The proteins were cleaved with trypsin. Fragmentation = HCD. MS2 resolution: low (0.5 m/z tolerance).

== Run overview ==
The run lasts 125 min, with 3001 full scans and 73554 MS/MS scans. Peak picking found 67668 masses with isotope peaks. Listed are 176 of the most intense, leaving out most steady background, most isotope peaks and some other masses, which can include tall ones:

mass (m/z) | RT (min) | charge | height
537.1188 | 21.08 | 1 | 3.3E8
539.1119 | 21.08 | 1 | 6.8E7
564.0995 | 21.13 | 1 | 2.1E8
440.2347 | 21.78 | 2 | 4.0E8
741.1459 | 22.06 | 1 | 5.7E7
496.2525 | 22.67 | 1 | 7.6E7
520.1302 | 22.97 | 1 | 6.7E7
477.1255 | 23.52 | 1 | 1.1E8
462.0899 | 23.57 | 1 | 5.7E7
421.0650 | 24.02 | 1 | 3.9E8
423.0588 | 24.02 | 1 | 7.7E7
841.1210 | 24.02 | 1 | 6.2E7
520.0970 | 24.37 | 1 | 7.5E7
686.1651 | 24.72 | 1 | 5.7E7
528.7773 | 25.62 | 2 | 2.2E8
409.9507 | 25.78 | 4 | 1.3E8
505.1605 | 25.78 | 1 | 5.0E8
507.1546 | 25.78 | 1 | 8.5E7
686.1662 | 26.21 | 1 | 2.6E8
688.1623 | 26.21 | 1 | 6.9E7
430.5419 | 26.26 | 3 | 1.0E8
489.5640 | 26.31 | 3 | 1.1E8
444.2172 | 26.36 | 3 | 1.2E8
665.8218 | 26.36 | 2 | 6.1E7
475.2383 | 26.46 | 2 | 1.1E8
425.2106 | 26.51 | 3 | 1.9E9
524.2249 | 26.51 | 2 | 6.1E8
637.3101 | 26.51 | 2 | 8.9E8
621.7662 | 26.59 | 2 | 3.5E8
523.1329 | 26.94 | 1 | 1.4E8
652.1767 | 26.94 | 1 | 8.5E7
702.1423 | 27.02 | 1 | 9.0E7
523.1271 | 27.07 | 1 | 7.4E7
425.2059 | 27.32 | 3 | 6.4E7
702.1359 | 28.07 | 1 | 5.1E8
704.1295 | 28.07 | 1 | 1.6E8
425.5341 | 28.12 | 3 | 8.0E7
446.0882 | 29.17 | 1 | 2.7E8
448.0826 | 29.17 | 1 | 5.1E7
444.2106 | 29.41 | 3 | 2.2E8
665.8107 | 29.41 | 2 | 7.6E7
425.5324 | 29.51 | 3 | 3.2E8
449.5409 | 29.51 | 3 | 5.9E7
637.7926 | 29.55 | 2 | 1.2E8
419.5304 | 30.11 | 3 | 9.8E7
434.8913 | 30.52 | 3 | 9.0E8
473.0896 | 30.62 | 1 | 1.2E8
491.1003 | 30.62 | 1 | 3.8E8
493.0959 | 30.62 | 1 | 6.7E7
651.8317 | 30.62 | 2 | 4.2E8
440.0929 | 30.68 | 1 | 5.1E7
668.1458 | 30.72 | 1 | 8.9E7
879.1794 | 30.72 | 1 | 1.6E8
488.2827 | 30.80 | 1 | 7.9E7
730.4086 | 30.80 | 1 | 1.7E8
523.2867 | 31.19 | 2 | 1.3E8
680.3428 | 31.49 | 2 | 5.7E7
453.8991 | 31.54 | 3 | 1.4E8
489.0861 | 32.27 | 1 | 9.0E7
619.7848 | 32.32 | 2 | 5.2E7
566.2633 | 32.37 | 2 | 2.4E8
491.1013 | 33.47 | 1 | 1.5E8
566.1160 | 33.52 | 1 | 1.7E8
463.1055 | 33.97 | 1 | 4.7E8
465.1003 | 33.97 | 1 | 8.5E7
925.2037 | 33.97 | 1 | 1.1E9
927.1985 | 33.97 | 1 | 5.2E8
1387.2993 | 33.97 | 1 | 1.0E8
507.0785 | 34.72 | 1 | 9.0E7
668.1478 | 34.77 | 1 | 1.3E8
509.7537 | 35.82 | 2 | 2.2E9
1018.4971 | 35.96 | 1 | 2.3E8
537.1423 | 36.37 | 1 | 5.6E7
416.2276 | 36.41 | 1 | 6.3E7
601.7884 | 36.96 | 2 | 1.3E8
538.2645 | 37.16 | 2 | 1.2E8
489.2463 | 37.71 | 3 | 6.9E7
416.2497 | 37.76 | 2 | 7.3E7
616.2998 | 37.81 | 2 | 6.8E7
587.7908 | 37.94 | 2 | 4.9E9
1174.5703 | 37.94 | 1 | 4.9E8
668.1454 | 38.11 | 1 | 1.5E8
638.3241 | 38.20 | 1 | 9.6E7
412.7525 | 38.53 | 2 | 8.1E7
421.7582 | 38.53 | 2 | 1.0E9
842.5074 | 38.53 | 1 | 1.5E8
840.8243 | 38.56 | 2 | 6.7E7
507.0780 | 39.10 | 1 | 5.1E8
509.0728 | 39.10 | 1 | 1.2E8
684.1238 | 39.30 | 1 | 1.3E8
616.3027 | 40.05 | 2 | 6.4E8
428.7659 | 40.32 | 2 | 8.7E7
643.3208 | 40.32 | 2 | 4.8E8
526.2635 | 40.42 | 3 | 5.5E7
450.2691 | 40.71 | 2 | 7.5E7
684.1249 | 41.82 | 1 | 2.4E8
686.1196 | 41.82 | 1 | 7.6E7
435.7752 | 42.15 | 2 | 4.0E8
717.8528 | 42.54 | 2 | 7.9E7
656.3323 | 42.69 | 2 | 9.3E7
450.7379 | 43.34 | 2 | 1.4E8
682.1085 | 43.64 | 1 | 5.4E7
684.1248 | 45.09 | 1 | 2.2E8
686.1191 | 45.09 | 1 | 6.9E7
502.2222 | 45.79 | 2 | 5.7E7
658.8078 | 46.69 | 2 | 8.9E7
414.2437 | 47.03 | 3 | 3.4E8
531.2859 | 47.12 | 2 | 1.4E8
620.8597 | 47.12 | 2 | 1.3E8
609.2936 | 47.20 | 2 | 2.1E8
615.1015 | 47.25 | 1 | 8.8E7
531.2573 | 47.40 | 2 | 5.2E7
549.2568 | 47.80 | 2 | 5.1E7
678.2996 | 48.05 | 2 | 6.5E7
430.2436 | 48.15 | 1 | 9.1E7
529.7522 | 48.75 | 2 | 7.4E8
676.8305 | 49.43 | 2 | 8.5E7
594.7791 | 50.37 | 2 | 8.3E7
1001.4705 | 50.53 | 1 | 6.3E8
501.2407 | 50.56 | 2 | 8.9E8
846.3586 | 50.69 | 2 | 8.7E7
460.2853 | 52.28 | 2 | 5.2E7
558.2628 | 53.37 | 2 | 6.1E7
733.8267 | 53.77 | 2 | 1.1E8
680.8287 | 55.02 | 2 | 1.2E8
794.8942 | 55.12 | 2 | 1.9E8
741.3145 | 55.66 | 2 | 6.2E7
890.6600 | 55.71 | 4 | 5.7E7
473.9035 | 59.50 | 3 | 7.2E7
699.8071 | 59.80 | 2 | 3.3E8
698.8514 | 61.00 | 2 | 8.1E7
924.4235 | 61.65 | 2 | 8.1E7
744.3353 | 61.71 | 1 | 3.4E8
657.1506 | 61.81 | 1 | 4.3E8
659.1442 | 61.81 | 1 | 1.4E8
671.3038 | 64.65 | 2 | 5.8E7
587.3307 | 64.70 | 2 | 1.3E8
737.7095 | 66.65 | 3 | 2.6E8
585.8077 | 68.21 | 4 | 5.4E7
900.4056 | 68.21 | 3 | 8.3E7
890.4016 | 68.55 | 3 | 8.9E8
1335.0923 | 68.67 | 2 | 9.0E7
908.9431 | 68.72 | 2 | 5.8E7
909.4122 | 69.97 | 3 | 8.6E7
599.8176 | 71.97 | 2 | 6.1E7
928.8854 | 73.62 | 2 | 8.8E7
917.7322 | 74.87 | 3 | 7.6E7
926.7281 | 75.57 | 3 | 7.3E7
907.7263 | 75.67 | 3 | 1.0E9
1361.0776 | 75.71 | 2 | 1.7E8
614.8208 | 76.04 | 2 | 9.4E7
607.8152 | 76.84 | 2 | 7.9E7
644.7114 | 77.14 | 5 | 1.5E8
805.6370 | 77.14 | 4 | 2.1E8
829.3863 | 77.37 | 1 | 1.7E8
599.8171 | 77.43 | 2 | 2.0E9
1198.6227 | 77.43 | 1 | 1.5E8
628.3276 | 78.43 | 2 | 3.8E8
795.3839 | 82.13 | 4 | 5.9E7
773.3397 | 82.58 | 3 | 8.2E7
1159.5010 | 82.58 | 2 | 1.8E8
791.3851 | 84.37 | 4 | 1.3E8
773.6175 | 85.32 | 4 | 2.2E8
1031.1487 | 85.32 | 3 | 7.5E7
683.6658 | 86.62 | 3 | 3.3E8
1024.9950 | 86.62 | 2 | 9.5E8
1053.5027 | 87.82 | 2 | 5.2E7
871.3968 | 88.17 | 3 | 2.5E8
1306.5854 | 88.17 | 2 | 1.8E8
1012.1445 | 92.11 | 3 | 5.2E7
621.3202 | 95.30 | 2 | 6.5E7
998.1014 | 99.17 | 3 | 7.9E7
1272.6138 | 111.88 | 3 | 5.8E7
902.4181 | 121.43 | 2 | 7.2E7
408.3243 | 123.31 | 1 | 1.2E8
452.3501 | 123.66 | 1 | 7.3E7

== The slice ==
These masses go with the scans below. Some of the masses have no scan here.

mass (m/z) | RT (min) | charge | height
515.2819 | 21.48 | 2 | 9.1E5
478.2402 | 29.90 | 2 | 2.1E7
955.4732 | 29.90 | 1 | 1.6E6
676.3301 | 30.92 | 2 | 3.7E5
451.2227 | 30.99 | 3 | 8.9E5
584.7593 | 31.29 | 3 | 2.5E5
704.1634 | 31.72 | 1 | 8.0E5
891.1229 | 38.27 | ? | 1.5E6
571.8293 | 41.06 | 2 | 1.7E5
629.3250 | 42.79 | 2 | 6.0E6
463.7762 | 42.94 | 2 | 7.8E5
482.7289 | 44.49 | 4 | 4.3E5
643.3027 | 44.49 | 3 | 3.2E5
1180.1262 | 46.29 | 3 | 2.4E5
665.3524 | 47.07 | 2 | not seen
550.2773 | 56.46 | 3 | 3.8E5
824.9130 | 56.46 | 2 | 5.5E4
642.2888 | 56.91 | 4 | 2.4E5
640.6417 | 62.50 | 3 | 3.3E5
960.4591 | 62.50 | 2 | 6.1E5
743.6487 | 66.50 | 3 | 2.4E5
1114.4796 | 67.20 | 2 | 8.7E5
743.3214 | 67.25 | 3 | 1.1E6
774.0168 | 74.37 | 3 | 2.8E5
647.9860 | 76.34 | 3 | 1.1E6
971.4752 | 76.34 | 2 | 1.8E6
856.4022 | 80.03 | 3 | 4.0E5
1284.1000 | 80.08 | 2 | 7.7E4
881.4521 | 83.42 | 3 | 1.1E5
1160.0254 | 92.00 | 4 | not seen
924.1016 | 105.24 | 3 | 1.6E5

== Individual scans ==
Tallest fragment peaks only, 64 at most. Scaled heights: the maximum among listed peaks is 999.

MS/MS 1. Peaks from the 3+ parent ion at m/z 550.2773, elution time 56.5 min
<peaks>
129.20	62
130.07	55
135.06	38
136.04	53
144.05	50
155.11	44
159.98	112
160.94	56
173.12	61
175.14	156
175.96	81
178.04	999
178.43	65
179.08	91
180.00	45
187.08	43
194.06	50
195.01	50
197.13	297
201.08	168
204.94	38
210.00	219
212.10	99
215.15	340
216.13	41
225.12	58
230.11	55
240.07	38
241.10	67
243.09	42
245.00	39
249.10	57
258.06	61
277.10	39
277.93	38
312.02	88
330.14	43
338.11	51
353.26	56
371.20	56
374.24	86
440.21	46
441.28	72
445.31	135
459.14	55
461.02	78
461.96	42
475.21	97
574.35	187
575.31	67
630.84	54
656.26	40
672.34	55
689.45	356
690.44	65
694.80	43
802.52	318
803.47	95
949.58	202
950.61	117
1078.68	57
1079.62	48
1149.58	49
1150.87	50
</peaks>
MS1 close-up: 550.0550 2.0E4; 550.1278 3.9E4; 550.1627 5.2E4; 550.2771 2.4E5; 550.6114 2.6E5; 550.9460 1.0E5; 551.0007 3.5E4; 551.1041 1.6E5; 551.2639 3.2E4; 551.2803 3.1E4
Fragment matches:
- 175.14: y1
- 215.15: a2
- 225.12: b2-H2O
- 243.09: b2
- 353.26: b3-H2O
- 371.20: b3
- 374.24: y3
- 445.31: y4
- 475.21: y8++
- 574.35: y5
- 689.45: y6
- 690.44: y6 isotope
- 802.52: y7
- 803.47: y7 isotope
- 949.58: y8
- 950.61: y8 isotope
- 1078.68: y9
- 1079.62: y9 isotope
- 1149.58: y10
Call: EIQEAEFLDEAAKR (99%)

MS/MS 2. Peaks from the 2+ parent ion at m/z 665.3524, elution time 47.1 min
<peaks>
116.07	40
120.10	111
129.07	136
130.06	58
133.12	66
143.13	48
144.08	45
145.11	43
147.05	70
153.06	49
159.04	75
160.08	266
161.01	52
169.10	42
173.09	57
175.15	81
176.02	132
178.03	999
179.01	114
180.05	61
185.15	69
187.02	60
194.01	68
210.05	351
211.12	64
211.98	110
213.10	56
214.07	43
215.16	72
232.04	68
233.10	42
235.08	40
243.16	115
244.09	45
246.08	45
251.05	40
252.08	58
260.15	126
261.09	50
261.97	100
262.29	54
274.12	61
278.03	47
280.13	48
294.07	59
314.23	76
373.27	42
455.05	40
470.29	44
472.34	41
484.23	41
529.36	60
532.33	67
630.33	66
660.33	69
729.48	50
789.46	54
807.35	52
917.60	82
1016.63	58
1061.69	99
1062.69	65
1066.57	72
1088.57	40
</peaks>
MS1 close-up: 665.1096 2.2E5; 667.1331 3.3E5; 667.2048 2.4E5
Fragment matches:
- 175.15: y1
- 215.16: a2
- 243.16: b2
- 314.23: b3
- 660.33: y6
- 789.46: y7
- 917.60: y8
- 1016.63: y9
Call: LEAVQETLAAER (90%)

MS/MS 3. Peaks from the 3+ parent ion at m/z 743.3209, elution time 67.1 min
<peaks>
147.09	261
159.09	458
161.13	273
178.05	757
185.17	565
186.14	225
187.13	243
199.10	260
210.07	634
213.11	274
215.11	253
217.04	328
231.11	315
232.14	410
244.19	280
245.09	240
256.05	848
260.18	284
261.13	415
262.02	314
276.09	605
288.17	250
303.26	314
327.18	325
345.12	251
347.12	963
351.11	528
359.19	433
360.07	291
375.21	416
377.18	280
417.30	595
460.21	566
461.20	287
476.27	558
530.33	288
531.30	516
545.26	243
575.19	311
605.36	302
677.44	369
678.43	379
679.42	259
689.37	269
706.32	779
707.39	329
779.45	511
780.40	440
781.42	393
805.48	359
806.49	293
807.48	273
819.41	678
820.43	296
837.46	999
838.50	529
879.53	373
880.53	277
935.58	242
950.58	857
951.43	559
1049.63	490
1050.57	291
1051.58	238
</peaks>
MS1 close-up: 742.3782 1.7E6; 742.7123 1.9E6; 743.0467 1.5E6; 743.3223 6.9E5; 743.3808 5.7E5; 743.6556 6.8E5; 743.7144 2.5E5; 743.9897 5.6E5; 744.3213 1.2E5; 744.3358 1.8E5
Fragment matches:
- 147.09: y1
- 244.19: y2-NH3
- 261.13: y2
- 276.09: b2
- 288.17: b5++
- 347.12: b3
- 375.21: y3
- 460.21: b4
- 476.27: y4
- 575.19: b5 or y10++
- 605.36: y5
- 689.37: y6-NH3
- 706.32: y6
- 707.39: y6 isotope
- 837.46: y7
- 838.50: y7 isotope
- 950.58: y8
- 951.43: y8 isotope
- 1049.63: y9
- 1050.57: y9 isotope
Call: DC(cam)ALDEDTC(cam)VVIMTETNNK (99%)

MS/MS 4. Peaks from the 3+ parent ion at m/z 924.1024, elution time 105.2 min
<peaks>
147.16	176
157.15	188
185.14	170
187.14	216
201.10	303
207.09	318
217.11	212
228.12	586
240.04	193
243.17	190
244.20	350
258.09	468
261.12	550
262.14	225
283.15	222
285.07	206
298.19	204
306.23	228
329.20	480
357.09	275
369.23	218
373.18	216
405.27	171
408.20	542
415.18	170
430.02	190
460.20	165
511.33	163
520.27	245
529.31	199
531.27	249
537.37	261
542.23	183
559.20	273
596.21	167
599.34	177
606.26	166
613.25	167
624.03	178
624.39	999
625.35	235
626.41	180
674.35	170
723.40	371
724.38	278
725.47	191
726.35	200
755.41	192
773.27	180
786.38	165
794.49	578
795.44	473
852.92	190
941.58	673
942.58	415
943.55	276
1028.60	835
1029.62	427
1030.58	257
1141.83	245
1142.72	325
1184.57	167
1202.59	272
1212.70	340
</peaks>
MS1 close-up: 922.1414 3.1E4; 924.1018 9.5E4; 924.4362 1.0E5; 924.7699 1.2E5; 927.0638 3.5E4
Fragment matches:
- 147.16: y1
- 228.12: b3
- 243.17: y2-H2O
- 244.20: y2-NH3
- 261.12: y2
- 408.20: y3
- 520.27: y4-NH3
- 537.37: y4
- 559.20: b6
- 624.39: y5
- 625.35: y5 isotope
- 674.35: b7
- 723.40: y6
- 755.41: b8-H2O
- 794.49: y7
- 941.58: y8
- 1028.60: y9
- 1029.62: y9 isotope
- 1184.57: b12-H2O
- 1202.59: b12
- 1212.70: y11
Call: GGLMEADVNEEGVQEALSFAVSEFNK (99%)

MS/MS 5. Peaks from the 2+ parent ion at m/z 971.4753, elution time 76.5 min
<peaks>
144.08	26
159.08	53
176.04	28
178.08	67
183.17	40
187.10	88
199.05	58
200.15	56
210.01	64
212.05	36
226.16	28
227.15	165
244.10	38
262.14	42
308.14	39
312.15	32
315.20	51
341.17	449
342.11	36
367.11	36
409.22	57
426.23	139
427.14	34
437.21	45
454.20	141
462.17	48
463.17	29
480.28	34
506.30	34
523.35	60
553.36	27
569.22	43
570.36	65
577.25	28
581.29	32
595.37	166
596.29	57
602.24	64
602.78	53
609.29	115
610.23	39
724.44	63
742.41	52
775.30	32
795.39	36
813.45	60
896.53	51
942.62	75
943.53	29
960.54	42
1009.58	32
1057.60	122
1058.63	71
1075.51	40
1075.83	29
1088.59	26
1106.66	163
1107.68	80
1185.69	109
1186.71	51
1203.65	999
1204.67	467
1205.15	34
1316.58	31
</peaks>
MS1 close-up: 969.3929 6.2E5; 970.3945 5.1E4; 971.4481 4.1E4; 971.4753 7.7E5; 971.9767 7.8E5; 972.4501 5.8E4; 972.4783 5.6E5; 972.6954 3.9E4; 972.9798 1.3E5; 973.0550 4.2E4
Fragment matches:
- 159.08: a2
- 187.10: b2
- 244.10: y2-H2O
- 262.14: y2
- 462.17: y4
- 609.29: y5 or b6-NH3
- 724.44: y6
- 795.39: y7
- 896.53: y8
- 1009.58: y9
- 1088.59: y10-H2O
- 1106.66: y10
- 1107.68: y10 isotope
- 1185.69: y11-H2O
- 1203.65: y11
- 1204.67: y11 isotope
Call: DAVPENLPPLTADFAEDK (99%)

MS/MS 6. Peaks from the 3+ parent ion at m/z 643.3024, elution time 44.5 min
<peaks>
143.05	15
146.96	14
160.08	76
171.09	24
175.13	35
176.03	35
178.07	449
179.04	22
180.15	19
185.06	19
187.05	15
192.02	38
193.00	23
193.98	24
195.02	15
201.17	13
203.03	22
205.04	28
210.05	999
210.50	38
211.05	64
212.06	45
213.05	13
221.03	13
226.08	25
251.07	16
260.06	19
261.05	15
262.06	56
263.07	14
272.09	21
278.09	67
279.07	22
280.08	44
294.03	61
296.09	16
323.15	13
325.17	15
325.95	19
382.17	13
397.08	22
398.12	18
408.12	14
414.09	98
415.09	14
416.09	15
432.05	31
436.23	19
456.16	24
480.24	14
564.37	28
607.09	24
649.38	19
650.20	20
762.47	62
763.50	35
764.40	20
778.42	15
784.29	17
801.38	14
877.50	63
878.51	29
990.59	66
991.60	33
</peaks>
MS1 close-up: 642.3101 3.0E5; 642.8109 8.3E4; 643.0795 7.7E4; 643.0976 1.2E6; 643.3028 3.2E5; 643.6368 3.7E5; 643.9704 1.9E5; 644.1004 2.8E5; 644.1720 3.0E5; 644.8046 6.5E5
Fragment matches:
- 175.13: y1
- 456.16: b4-NH3
- 564.37: y9++
- 762.47: y6
- 763.50: y6 isotope
- 990.59: y8
- 991.60: y8 isotope
Call: DNKDDVNHLDLNVC(cam)TR (90%)

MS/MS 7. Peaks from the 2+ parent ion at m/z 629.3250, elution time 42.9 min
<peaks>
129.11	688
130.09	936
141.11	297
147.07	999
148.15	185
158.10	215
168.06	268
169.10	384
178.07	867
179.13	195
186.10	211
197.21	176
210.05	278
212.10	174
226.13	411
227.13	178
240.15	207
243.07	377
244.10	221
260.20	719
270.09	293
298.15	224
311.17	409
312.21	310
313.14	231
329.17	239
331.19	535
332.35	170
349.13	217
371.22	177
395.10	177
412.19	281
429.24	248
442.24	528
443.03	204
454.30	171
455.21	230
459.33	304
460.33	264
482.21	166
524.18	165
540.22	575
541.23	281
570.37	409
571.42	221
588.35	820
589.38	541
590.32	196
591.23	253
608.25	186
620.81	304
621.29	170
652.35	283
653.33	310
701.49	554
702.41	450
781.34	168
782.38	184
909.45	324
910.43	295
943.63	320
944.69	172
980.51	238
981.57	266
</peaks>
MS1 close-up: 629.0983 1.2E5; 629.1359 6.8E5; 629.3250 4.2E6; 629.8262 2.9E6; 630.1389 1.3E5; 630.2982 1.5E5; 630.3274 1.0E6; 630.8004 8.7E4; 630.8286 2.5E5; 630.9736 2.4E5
Fragment matches:
- 129.11: y1-H2O
- 147.07: y1
- 158.10: a2
- 168.06: b2-H2O
- 169.10: b2-NH3
- 186.10: b2
- 260.20: y2
- 298.15: b3-NH3
- 331.19: y3
- 412.19: b4-NH3
- 429.24: b4
- 459.33: y4
- 588.35: y5
- 652.35: b6-H2O
- 701.49: y6
- 781.34: b7-H2O
- 782.38: b7-NH3
- 909.45: b8-H2O
- 943.63: y8
- 944.69: y8 isotope
- 980.51: b9-H2O
Call: QGENQIEQALK (99%)

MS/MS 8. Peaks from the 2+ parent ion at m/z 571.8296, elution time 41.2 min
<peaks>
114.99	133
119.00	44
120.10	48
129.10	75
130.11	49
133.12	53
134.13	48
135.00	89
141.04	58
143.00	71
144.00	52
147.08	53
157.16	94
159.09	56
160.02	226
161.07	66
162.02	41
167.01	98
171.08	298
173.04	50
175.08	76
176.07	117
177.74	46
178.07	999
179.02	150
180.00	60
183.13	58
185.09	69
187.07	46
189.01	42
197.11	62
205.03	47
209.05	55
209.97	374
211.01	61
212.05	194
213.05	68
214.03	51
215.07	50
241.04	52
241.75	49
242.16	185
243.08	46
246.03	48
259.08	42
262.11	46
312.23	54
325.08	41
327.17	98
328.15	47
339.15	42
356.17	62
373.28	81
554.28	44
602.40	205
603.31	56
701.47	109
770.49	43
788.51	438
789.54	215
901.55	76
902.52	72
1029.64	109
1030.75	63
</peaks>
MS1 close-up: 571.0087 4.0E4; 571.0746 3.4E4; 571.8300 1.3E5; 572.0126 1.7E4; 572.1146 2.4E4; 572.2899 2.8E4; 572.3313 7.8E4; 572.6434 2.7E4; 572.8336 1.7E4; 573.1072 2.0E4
Fragment matches:
- 157.16: y1-H2O
- 171.08: b2
- 175.08: y1
- 242.16: b3
- 327.17: a4
- 356.17: y3-NH3
- 373.28: y3
- 602.40: y5
- 603.31: y5 isotope
- 701.47: y6
- 788.51: y7
- 789.54: y7 isotope
- 901.55: y8
- 1029.64: y10
- 1030.75: y10 isotope
Call: LGAISVTQPTR (99%)

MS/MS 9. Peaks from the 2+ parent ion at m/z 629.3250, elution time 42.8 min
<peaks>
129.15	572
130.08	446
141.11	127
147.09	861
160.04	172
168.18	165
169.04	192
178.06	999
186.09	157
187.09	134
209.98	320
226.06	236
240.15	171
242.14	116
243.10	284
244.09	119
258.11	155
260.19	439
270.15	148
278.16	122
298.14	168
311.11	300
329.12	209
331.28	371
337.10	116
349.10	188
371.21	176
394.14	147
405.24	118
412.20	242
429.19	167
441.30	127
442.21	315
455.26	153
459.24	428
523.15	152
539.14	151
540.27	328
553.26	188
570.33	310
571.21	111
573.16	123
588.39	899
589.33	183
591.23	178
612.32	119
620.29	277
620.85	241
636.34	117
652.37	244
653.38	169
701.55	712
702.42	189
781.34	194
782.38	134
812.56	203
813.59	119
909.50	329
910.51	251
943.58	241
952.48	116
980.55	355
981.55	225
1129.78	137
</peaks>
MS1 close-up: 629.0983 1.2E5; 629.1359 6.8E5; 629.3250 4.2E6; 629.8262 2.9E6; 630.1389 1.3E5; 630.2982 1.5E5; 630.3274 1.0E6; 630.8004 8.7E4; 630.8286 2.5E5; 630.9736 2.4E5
Same precursor as scan 7 and at about the same time. Shared peaks include that scan's b4, y1, y2, y3, y4, y5, y6 and y8.
Fragment matches:
- 129.15: y1-H2O
- 147.09: y1
- 168.18: b2-H2O
- 169.04: b2-NH3
- 186.09: b2
- 242.14: y2-H2O
- 260.19: y2
- 298.14: b3-NH3
- 331.28: y3
- 412.20: b4-NH3
- 429.19: b4
- 441.30: y4-H2O
- 459.24: y4
- 540.27: b5-NH3
- 588.39: y5
- 589.33: y5 isotope
- 620.29: prec-H2O++
- 652.37: b6-H2O
- 701.55: y6
- 702.42: y6 isotope
- 781.34: b7-H2O
- 909.50: b8-H2O
- 943.58: y8
- 980.55: b9-H2O
- 981.55: b9-H2O isotope
Call: QGENQIEQALK (99%)

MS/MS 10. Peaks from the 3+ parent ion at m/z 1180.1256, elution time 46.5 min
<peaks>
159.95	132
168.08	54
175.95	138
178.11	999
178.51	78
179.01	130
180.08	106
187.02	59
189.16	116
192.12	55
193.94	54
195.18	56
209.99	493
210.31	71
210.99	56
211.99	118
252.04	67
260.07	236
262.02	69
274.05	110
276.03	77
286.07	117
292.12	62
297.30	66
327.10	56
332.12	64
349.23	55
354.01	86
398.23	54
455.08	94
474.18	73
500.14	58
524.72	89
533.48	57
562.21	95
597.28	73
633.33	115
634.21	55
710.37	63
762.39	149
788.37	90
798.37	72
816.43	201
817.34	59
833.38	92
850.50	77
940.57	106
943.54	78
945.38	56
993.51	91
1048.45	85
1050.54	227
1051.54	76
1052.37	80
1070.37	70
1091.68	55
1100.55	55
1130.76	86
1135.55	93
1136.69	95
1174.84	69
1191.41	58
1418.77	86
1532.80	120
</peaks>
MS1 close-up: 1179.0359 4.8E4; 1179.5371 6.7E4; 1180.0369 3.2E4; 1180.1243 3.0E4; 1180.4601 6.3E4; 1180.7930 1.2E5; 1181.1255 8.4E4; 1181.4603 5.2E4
Fragment matches:
- 297.30: b3-H2O
- 562.21: y5
- 633.33: y6
- 634.21: y6 isotope
- 762.39: y7
- 788.37: a8
- 798.37: b8-H2O
- 816.43: b8 or y8-NH3
- 833.38: y8
- 993.51: y9
- 1050.54: y10
- 1051.54: y10 isotope
- 1100.55: b23-H2O++
- 1191.41: b12
- 1418.77: y14
- 1532.80: y16 or y32++
Call: C(cam)PGC(cam)GQGVSAGC(cam)PGGC(cam)AEEDGGPAAEGC(cam)AEAGGC(cam)LR (90%)

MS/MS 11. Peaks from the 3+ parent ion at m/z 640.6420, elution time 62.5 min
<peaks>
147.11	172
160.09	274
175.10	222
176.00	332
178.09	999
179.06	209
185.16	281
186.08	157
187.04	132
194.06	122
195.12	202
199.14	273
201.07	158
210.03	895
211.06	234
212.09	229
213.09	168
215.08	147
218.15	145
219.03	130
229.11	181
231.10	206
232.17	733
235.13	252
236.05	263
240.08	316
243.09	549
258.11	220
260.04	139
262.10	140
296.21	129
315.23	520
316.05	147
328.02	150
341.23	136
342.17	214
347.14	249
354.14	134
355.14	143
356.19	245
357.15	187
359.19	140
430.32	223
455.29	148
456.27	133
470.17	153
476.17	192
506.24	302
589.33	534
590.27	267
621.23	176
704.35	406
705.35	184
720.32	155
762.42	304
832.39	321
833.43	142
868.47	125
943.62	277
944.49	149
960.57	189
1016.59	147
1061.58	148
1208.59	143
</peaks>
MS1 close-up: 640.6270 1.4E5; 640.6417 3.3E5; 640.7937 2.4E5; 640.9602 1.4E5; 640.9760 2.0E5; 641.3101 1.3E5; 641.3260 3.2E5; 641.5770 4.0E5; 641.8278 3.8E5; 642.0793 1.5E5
Fragment matches:
- 175.10: y1
- 215.08: a3 or y2-NH3
- 232.17: y2
- 243.09: b3
- 347.14: y3
- 356.19: b4
- 430.32: b8++
- 455.29: b5
- 476.17: y4
- 589.33: y5
- 590.27: y5 isotope
- 704.35: y6
- 705.35: y6 isotope
- 832.39: y7
- 833.43: y7 isotope
- 960.57: b9 or y8
- 1061.58: y9
- 1208.59: y10
Call: GGQLVEQFTQQDLEDGR (99%)

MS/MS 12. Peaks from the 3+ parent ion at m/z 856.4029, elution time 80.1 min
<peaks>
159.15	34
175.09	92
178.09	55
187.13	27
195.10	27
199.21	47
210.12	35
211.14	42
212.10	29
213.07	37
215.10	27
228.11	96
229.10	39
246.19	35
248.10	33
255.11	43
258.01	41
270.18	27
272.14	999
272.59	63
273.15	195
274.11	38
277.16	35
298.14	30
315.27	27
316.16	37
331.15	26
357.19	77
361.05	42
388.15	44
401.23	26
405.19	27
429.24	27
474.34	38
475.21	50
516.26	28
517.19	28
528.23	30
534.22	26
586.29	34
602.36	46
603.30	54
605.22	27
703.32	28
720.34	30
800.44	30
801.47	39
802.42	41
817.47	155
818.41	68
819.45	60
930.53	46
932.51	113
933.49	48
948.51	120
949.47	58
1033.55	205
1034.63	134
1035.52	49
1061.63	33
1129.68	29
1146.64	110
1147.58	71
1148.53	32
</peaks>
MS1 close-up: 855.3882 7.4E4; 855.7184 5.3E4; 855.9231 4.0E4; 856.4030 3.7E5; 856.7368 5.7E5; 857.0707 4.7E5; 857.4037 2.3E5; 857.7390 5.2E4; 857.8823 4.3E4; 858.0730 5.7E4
Fragment matches:
- 175.09: y1
- 211.14: b2-NH3
- 228.11: b2
- 272.14: y2
- 357.19: b3
- 602.36: y5
- 703.32: b6-NH3
- 720.34: b6
- 800.44: y7-NH3
- 802.42: b7-NH3
- 817.47: y7
- 818.41: y7 isotope
- 930.53: b8-H2O
- 932.51: y8
- 933.49: y8 isotope
- 948.51: b8
- 949.47: b8 isotope
- 1033.55: y9
- 1034.63: y9 isotope
- 1061.63: b9
- 1146.64: y10
- 1147.58: y10 isotope
Call: VQEFESVELSC(cam)IITDSQTNDPR (99%)

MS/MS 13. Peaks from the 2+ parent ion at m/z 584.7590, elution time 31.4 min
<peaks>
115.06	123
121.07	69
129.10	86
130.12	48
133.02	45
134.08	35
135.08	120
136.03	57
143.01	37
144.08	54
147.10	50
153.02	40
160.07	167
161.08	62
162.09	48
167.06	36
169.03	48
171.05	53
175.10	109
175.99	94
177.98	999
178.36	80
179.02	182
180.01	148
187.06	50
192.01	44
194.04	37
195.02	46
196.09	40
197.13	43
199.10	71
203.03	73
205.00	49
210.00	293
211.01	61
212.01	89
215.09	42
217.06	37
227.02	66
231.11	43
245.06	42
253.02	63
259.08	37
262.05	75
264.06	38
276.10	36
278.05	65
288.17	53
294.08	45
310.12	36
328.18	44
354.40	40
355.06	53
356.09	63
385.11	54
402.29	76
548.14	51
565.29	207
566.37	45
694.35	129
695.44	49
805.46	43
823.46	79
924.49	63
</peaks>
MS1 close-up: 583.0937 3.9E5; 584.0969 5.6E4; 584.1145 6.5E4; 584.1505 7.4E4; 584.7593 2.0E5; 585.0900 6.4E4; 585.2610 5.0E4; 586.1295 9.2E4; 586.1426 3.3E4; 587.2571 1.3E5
Fragment matches:
- 175.10: y1
- 217.06: a2
- 227.02: b2-H2O
- 245.06: b2
- 288.17: y2
- 328.18: b3-H2O
- 402.29: y3
- 565.29: y4
- 566.37: y4 isotope
- 694.35: y5
- 695.44: y5 isotope
- 805.46: y6-H2O
- 823.46: y6
- 924.49: y7
Call: EDTEEYNLR (99%)

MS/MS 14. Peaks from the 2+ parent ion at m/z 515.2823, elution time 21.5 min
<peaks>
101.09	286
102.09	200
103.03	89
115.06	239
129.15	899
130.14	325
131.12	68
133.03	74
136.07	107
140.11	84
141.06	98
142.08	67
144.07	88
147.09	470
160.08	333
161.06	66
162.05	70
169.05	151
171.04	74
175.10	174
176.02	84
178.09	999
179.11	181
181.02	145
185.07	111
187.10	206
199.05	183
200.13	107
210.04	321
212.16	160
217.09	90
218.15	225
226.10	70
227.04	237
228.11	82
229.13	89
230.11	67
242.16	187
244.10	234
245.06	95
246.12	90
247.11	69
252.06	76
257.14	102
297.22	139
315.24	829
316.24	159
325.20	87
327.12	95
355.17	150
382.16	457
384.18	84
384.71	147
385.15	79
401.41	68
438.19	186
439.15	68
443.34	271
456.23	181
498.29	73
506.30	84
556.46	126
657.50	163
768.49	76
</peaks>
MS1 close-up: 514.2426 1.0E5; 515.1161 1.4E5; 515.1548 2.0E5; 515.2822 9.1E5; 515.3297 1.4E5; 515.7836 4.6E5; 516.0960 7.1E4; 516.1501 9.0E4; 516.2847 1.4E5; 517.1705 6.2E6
Fragment matches:
- 129.15: y1-H2O
- 147.09: y1
- 217.09: a2
- 218.15: y2
- 227.04: b2-H2O
- 245.06: b2
- 297.22: y3-H2O
- 315.24: y3
- 355.17: b3-H2O
- 443.34: y4
- 456.23: b4-H2O
- 506.30: prec-H2O++
- 556.46: y5
- 657.50: y6
- 768.49: y7-NH3
Call: EDQTLKPAK (99%)

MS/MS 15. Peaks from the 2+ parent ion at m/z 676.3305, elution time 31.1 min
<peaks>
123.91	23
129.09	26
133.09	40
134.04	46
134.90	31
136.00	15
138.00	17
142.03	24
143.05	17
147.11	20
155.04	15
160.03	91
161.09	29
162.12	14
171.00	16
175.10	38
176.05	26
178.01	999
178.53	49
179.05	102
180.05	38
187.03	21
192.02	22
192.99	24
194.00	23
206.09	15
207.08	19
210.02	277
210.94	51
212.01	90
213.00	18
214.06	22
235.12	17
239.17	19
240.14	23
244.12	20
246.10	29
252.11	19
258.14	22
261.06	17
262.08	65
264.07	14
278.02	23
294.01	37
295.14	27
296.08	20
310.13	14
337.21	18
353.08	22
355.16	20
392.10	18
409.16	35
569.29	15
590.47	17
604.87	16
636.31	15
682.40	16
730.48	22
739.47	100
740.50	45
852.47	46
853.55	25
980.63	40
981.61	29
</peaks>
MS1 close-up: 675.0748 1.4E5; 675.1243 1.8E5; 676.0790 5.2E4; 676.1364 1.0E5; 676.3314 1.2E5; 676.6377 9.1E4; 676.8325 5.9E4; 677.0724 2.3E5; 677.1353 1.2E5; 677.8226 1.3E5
Fragment matches:
- 175.10: y1
- 244.12: b3
- 409.16: y3
- 739.47: y6
- 740.50: y6 isotope
- 852.47: y7
- 853.55: y7 isotope
- 980.63: y8
- 981.61: y8 isotope
Call: GGEQQLGLC(cam)PHR (90%)

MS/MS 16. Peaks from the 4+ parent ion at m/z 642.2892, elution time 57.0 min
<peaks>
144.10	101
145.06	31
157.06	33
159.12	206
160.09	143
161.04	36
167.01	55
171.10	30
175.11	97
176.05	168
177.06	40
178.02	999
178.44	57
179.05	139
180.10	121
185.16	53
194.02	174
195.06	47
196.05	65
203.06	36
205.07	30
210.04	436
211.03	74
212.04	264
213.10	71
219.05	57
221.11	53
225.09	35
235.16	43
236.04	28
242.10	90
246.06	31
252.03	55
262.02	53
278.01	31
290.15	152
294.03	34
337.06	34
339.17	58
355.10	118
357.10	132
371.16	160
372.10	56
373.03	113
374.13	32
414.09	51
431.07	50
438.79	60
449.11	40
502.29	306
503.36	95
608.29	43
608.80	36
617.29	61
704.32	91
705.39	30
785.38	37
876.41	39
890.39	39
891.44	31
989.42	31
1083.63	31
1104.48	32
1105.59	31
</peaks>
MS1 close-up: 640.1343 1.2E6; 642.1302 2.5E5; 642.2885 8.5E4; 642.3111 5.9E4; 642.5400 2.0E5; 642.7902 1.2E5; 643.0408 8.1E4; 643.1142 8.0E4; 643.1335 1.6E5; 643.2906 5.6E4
Fragment matches:
- 159.12: imm W
- 175.11: y1
- 203.06: y3++
- 225.09: b2-NH3
- 242.10: b2
- 290.15: y2
- 371.16: b3
- 372.10: b3 isotope
- 502.29: y4
- 503.36: y4 isotope
- 617.29: y5
- 704.32: y6
- 705.39: y6 isotope
Call: LQEVPH(cam)EGPMC(cam)DLLWSDPDDR (20%); alternatively LQEVPHEGPM(cam)C(cam)DLLWSDPDDR (10%)

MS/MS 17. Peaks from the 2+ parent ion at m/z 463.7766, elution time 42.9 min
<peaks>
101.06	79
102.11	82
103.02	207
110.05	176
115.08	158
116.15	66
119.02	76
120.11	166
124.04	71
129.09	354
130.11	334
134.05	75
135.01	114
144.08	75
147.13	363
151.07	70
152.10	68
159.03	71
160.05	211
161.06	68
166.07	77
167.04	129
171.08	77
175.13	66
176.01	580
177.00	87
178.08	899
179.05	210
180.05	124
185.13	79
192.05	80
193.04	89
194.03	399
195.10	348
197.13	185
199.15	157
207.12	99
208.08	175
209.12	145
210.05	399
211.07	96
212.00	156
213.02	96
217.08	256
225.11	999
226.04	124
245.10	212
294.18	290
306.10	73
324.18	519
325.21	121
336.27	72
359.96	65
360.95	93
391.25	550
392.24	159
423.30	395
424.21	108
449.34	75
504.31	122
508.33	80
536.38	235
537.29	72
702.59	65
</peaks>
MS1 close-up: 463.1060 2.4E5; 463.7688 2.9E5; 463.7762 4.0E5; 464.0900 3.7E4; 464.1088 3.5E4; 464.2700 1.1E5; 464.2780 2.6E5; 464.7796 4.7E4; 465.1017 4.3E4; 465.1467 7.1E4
Fragment matches:
- 110.05: imm H
- 120.11: imm F
- 129.09: y1-H2O
- 147.13: y1
- 197.13: a2
- 207.12: b2-H2O
- 225.11: b2
- 294.18: y2
- 306.10: b3-H2O
- 324.18: b3
- 391.25: y3
- 392.24: y3 isotope
- 423.30: b4
- 424.21: b4 isotope
- 504.31: y4
- 508.33: a5
- 536.38: b5
- 537.29: b5 isotope
- 702.59: y6
Call: SHVVIPFK (99%)

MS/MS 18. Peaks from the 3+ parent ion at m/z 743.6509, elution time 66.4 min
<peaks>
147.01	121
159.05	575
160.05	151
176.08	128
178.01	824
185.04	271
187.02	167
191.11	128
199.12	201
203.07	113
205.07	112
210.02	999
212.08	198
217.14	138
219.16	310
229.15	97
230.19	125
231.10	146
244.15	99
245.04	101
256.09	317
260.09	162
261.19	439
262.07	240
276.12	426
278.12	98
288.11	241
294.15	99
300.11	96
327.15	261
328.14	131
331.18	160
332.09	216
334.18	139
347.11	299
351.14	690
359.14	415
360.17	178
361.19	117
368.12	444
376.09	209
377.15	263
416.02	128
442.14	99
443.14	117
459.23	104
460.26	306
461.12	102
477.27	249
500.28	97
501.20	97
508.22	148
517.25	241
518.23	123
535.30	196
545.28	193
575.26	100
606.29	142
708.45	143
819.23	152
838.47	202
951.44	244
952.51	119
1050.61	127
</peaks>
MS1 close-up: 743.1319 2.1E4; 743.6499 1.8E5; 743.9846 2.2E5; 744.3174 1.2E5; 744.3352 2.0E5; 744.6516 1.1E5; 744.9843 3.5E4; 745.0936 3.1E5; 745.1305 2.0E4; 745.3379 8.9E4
Relative to scan 3, the neutral mass is about 0.99 Da heavier. Shared peaks include that scan's b2, b3, b4, y1 and y2.
Fragment matches:
- 147.01: y1
- 244.15: y2-NH3
- 261.19: y2
- 276.12: b2
- 347.11: b3
- 359.14: y3-NH3
- 376.09: y3
- 459.23: y4-H2O
- 460.26: b4
- 461.12: b4 isotope
- 477.27: y4
- 575.26: b5
- 606.29: y5
- 819.23: b7
- 838.47: y7
- 951.44: y8
- 952.51: y8 isotope
- 1050.61: y9
Call: DC(cam)ALDEDTC(cam)VVIMTETN(deam)NK (65%); alternatively DC(cam)ALDEDTC(cam)VVIMTETNN(deam)K (35%)

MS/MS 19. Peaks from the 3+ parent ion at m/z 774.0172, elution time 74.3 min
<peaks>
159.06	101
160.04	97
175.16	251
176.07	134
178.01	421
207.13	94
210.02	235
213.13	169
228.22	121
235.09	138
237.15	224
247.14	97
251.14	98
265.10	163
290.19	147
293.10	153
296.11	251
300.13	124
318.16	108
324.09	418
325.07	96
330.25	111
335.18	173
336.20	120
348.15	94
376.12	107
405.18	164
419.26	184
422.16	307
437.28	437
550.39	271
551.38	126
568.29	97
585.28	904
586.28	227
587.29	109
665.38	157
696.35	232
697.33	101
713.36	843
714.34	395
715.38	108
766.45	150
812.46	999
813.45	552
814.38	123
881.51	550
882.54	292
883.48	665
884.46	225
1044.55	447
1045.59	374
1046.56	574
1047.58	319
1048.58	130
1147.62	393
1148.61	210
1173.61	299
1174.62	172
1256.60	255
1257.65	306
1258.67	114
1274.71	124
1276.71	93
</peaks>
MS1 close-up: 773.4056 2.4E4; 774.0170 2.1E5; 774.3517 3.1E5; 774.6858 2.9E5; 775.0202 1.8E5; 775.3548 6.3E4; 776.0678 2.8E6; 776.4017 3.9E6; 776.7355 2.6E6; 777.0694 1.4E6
Fragment matches:
- 159.06: imm W
- 175.16: y1
- 318.16: y2-NH3
- 324.09: b2
- 335.18: y2
- 405.18: y3-NH3
- 419.26: b3-H2O
- 422.16: y3
- 437.28: b3
- 550.39: b4
- 551.38: b4 isotope
- 568.29: y4-NH3
- 585.28: y4
- 586.28: y4 isotope
- 665.38: b5
- 696.35: y5-NH3
- 697.33: y5-NH3 isotope
- 713.36: y5
- 714.34: y5 isotope
- 766.45: b6
- 812.46: y6
- 813.45: y6 isotope
- 881.51: b7
- 882.54: b7 isotope
- 883.48: y7
- 884.46: y7 isotope
- 1044.55: b8
- 1045.59: b8 isotope
- 1046.56: y8
- 1047.58: y8 isotope
- 1147.62: y9
- 1148.61: y9 isotope
- 1173.61: b9
- 1174.62: b9 isotope
- 1256.60: b10-H2O
- 1274.71: b10
- 1276.71: y10
Call: HWIIDTDYETYAVQYSC(cam)R (99%)

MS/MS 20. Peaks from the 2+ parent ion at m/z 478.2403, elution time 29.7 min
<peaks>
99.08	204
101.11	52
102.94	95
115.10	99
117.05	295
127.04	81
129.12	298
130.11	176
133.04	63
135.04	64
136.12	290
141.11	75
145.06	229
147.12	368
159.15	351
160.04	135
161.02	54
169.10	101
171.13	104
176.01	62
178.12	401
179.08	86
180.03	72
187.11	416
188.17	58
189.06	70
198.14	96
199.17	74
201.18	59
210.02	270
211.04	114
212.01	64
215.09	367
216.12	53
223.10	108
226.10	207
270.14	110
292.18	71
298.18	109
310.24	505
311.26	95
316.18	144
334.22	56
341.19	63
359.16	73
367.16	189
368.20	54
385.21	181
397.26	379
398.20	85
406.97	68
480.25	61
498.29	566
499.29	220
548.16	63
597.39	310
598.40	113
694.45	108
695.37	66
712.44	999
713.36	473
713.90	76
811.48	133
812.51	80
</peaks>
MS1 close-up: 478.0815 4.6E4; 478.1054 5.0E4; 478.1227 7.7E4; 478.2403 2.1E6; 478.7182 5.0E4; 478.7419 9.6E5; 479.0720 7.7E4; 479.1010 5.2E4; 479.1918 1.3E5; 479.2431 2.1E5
Fragment matches:
- 117.05: a2
- 127.04: b2-H2O
- 129.12: y1-H2O
- 136.12: imm Y
- 145.06: b2
- 147.12: y1
- 226.10: b3-H2O
- 292.18: y2-H2O
- 310.24: y2
- 341.19: b4-H2O
- 359.16: b4
- 397.26: y3
- 398.20: y3 isotope
- 480.25: y4-H2O
- 498.29: y4
- 499.29: y4 isotope
- 597.39: y5
- 598.40: y5 isotope
- 712.44: y6
- 713.36: y6 isotope
- 811.48: y7
- 812.51: y7 isotope
Call: GSVDVTSYK (99%)

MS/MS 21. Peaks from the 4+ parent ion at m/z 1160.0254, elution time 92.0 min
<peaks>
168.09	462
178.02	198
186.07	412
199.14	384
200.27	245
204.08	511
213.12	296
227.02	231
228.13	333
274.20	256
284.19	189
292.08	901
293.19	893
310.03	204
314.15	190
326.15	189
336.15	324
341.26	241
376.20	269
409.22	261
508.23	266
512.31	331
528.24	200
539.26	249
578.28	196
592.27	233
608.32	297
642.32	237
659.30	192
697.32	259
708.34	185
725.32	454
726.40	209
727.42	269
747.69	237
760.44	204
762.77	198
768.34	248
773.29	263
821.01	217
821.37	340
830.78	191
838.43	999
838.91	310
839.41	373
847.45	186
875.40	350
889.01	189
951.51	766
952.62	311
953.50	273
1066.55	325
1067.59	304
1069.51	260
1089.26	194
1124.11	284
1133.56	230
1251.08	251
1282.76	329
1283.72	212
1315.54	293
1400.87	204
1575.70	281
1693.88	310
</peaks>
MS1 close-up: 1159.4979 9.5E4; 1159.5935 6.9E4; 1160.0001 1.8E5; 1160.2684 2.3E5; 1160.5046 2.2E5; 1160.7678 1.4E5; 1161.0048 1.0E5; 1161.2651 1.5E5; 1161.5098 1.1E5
Fragment matches:
- 228.13: y2-H2O
- 376.20: y3-NH3
- 539.26: b5
- 697.32: a6
- 708.34: b6-NH3
- 725.32: b6
- 821.37: b7-NH3
- 838.43: b7
- 951.51: b8
- 952.62: b8 isotope
- 1066.55: b9
- 1251.08: y22++
Call: GNDDHWIIDTDYETYAVQYSCRLLNLDGTCADSYSFVFAR (90%)

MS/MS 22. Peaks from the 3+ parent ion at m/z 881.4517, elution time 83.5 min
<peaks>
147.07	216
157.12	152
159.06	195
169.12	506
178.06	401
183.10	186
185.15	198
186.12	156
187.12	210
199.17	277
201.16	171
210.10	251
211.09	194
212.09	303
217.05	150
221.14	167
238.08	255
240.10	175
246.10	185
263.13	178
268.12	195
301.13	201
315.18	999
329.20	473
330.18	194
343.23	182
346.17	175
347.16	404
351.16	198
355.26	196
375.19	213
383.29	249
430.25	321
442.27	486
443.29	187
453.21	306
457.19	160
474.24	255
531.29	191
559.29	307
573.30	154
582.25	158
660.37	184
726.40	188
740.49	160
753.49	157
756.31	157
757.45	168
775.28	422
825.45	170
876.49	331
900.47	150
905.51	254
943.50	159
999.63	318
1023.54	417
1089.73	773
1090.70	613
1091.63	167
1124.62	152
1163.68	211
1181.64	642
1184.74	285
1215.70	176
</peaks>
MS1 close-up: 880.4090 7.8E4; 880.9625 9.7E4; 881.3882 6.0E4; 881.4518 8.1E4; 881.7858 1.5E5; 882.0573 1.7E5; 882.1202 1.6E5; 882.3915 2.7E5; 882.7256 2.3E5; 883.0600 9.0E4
Fragment matches:
- 147.07: y1 or a2
- 157.12: b2-H2O
- 343.23: b4
- 442.27: b5
- 443.29: b5 isotope
- 453.21: y8++
- 531.29: y5
- 753.49: b8-H2O
- 900.47: b9
- 905.51: y8
- 999.63: b10
- 1089.73: y10
- 1090.70: y10 isotope
- 1184.74: y11-H2O
Call: SSPAVITDEVIPAC(cam)LPSPNYVVADK (90%)

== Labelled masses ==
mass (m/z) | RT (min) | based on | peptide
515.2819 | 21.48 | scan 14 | EDQTLKPAK
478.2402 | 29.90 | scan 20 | GSVDVTSYK
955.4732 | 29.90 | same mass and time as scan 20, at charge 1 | GSVDVTSYK
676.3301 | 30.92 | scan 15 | GGEQQLGLC(cam)PHR
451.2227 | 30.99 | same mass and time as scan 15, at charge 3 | GGEQQLGLC(cam)PHR
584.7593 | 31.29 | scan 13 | EDTEEYNLR
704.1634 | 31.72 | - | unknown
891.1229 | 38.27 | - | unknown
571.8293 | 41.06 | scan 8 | LGAISVTQPTR
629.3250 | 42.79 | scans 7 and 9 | QGENQIEQALK
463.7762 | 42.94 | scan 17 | SHVVIPFK
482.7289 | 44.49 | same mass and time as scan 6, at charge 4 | DNKDDVNHLDLNVC(cam)TR
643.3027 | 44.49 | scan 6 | DNKDDVNHLDLNVC(cam)TR
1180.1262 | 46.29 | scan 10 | C(cam)PGC(cam)GQGVSAGC(cam)PGGC(cam)AEEDGGPAAEGC(cam)AEAGGC(cam)LR
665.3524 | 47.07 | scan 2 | LEAVQETLAAER
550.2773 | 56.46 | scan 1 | EIQEAEFLDEAAKR
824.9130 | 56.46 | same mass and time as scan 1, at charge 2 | EIQEAEFLDEAAKR
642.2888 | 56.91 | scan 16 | LQEVPH(cam)EGPMC(cam)DLLWSDPDDR (only a guess)
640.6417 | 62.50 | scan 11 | GGQLVEQFTQQDLEDGR
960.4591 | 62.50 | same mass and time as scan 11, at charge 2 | GGQLVEQFTQQDLEDGR
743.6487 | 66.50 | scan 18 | DC(cam)ALDEDTC(cam)VVIMTETN(deam)NK (site uncertain)
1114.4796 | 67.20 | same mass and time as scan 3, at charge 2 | DC(cam)ALDEDTC(cam)VVIMTETNNK
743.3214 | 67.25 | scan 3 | DC(cam)ALDEDTC(cam)VVIMTETNNK
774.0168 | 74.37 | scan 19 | HWIIDTDYETYAVQYSC(cam)R
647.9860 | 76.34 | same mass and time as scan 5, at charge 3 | DAVPENLPPLTADFAEDK
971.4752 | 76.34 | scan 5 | DAVPENLPPLTADFAEDK
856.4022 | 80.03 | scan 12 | VQEFESVELSC(cam)IITDSQTNDPR
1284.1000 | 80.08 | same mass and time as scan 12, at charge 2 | VQEFESVELSC(cam)IITDSQTNDPR
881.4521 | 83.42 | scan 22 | SSPAVITDEVIPAC(cam)LPSPNYVVADK
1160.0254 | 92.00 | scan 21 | GNDDHWIIDTDYETYAVQYSCRLLNLDGTCADSYSFVFAR
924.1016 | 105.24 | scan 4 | GGLMEADVNEEGVQEALSFAVSEFNK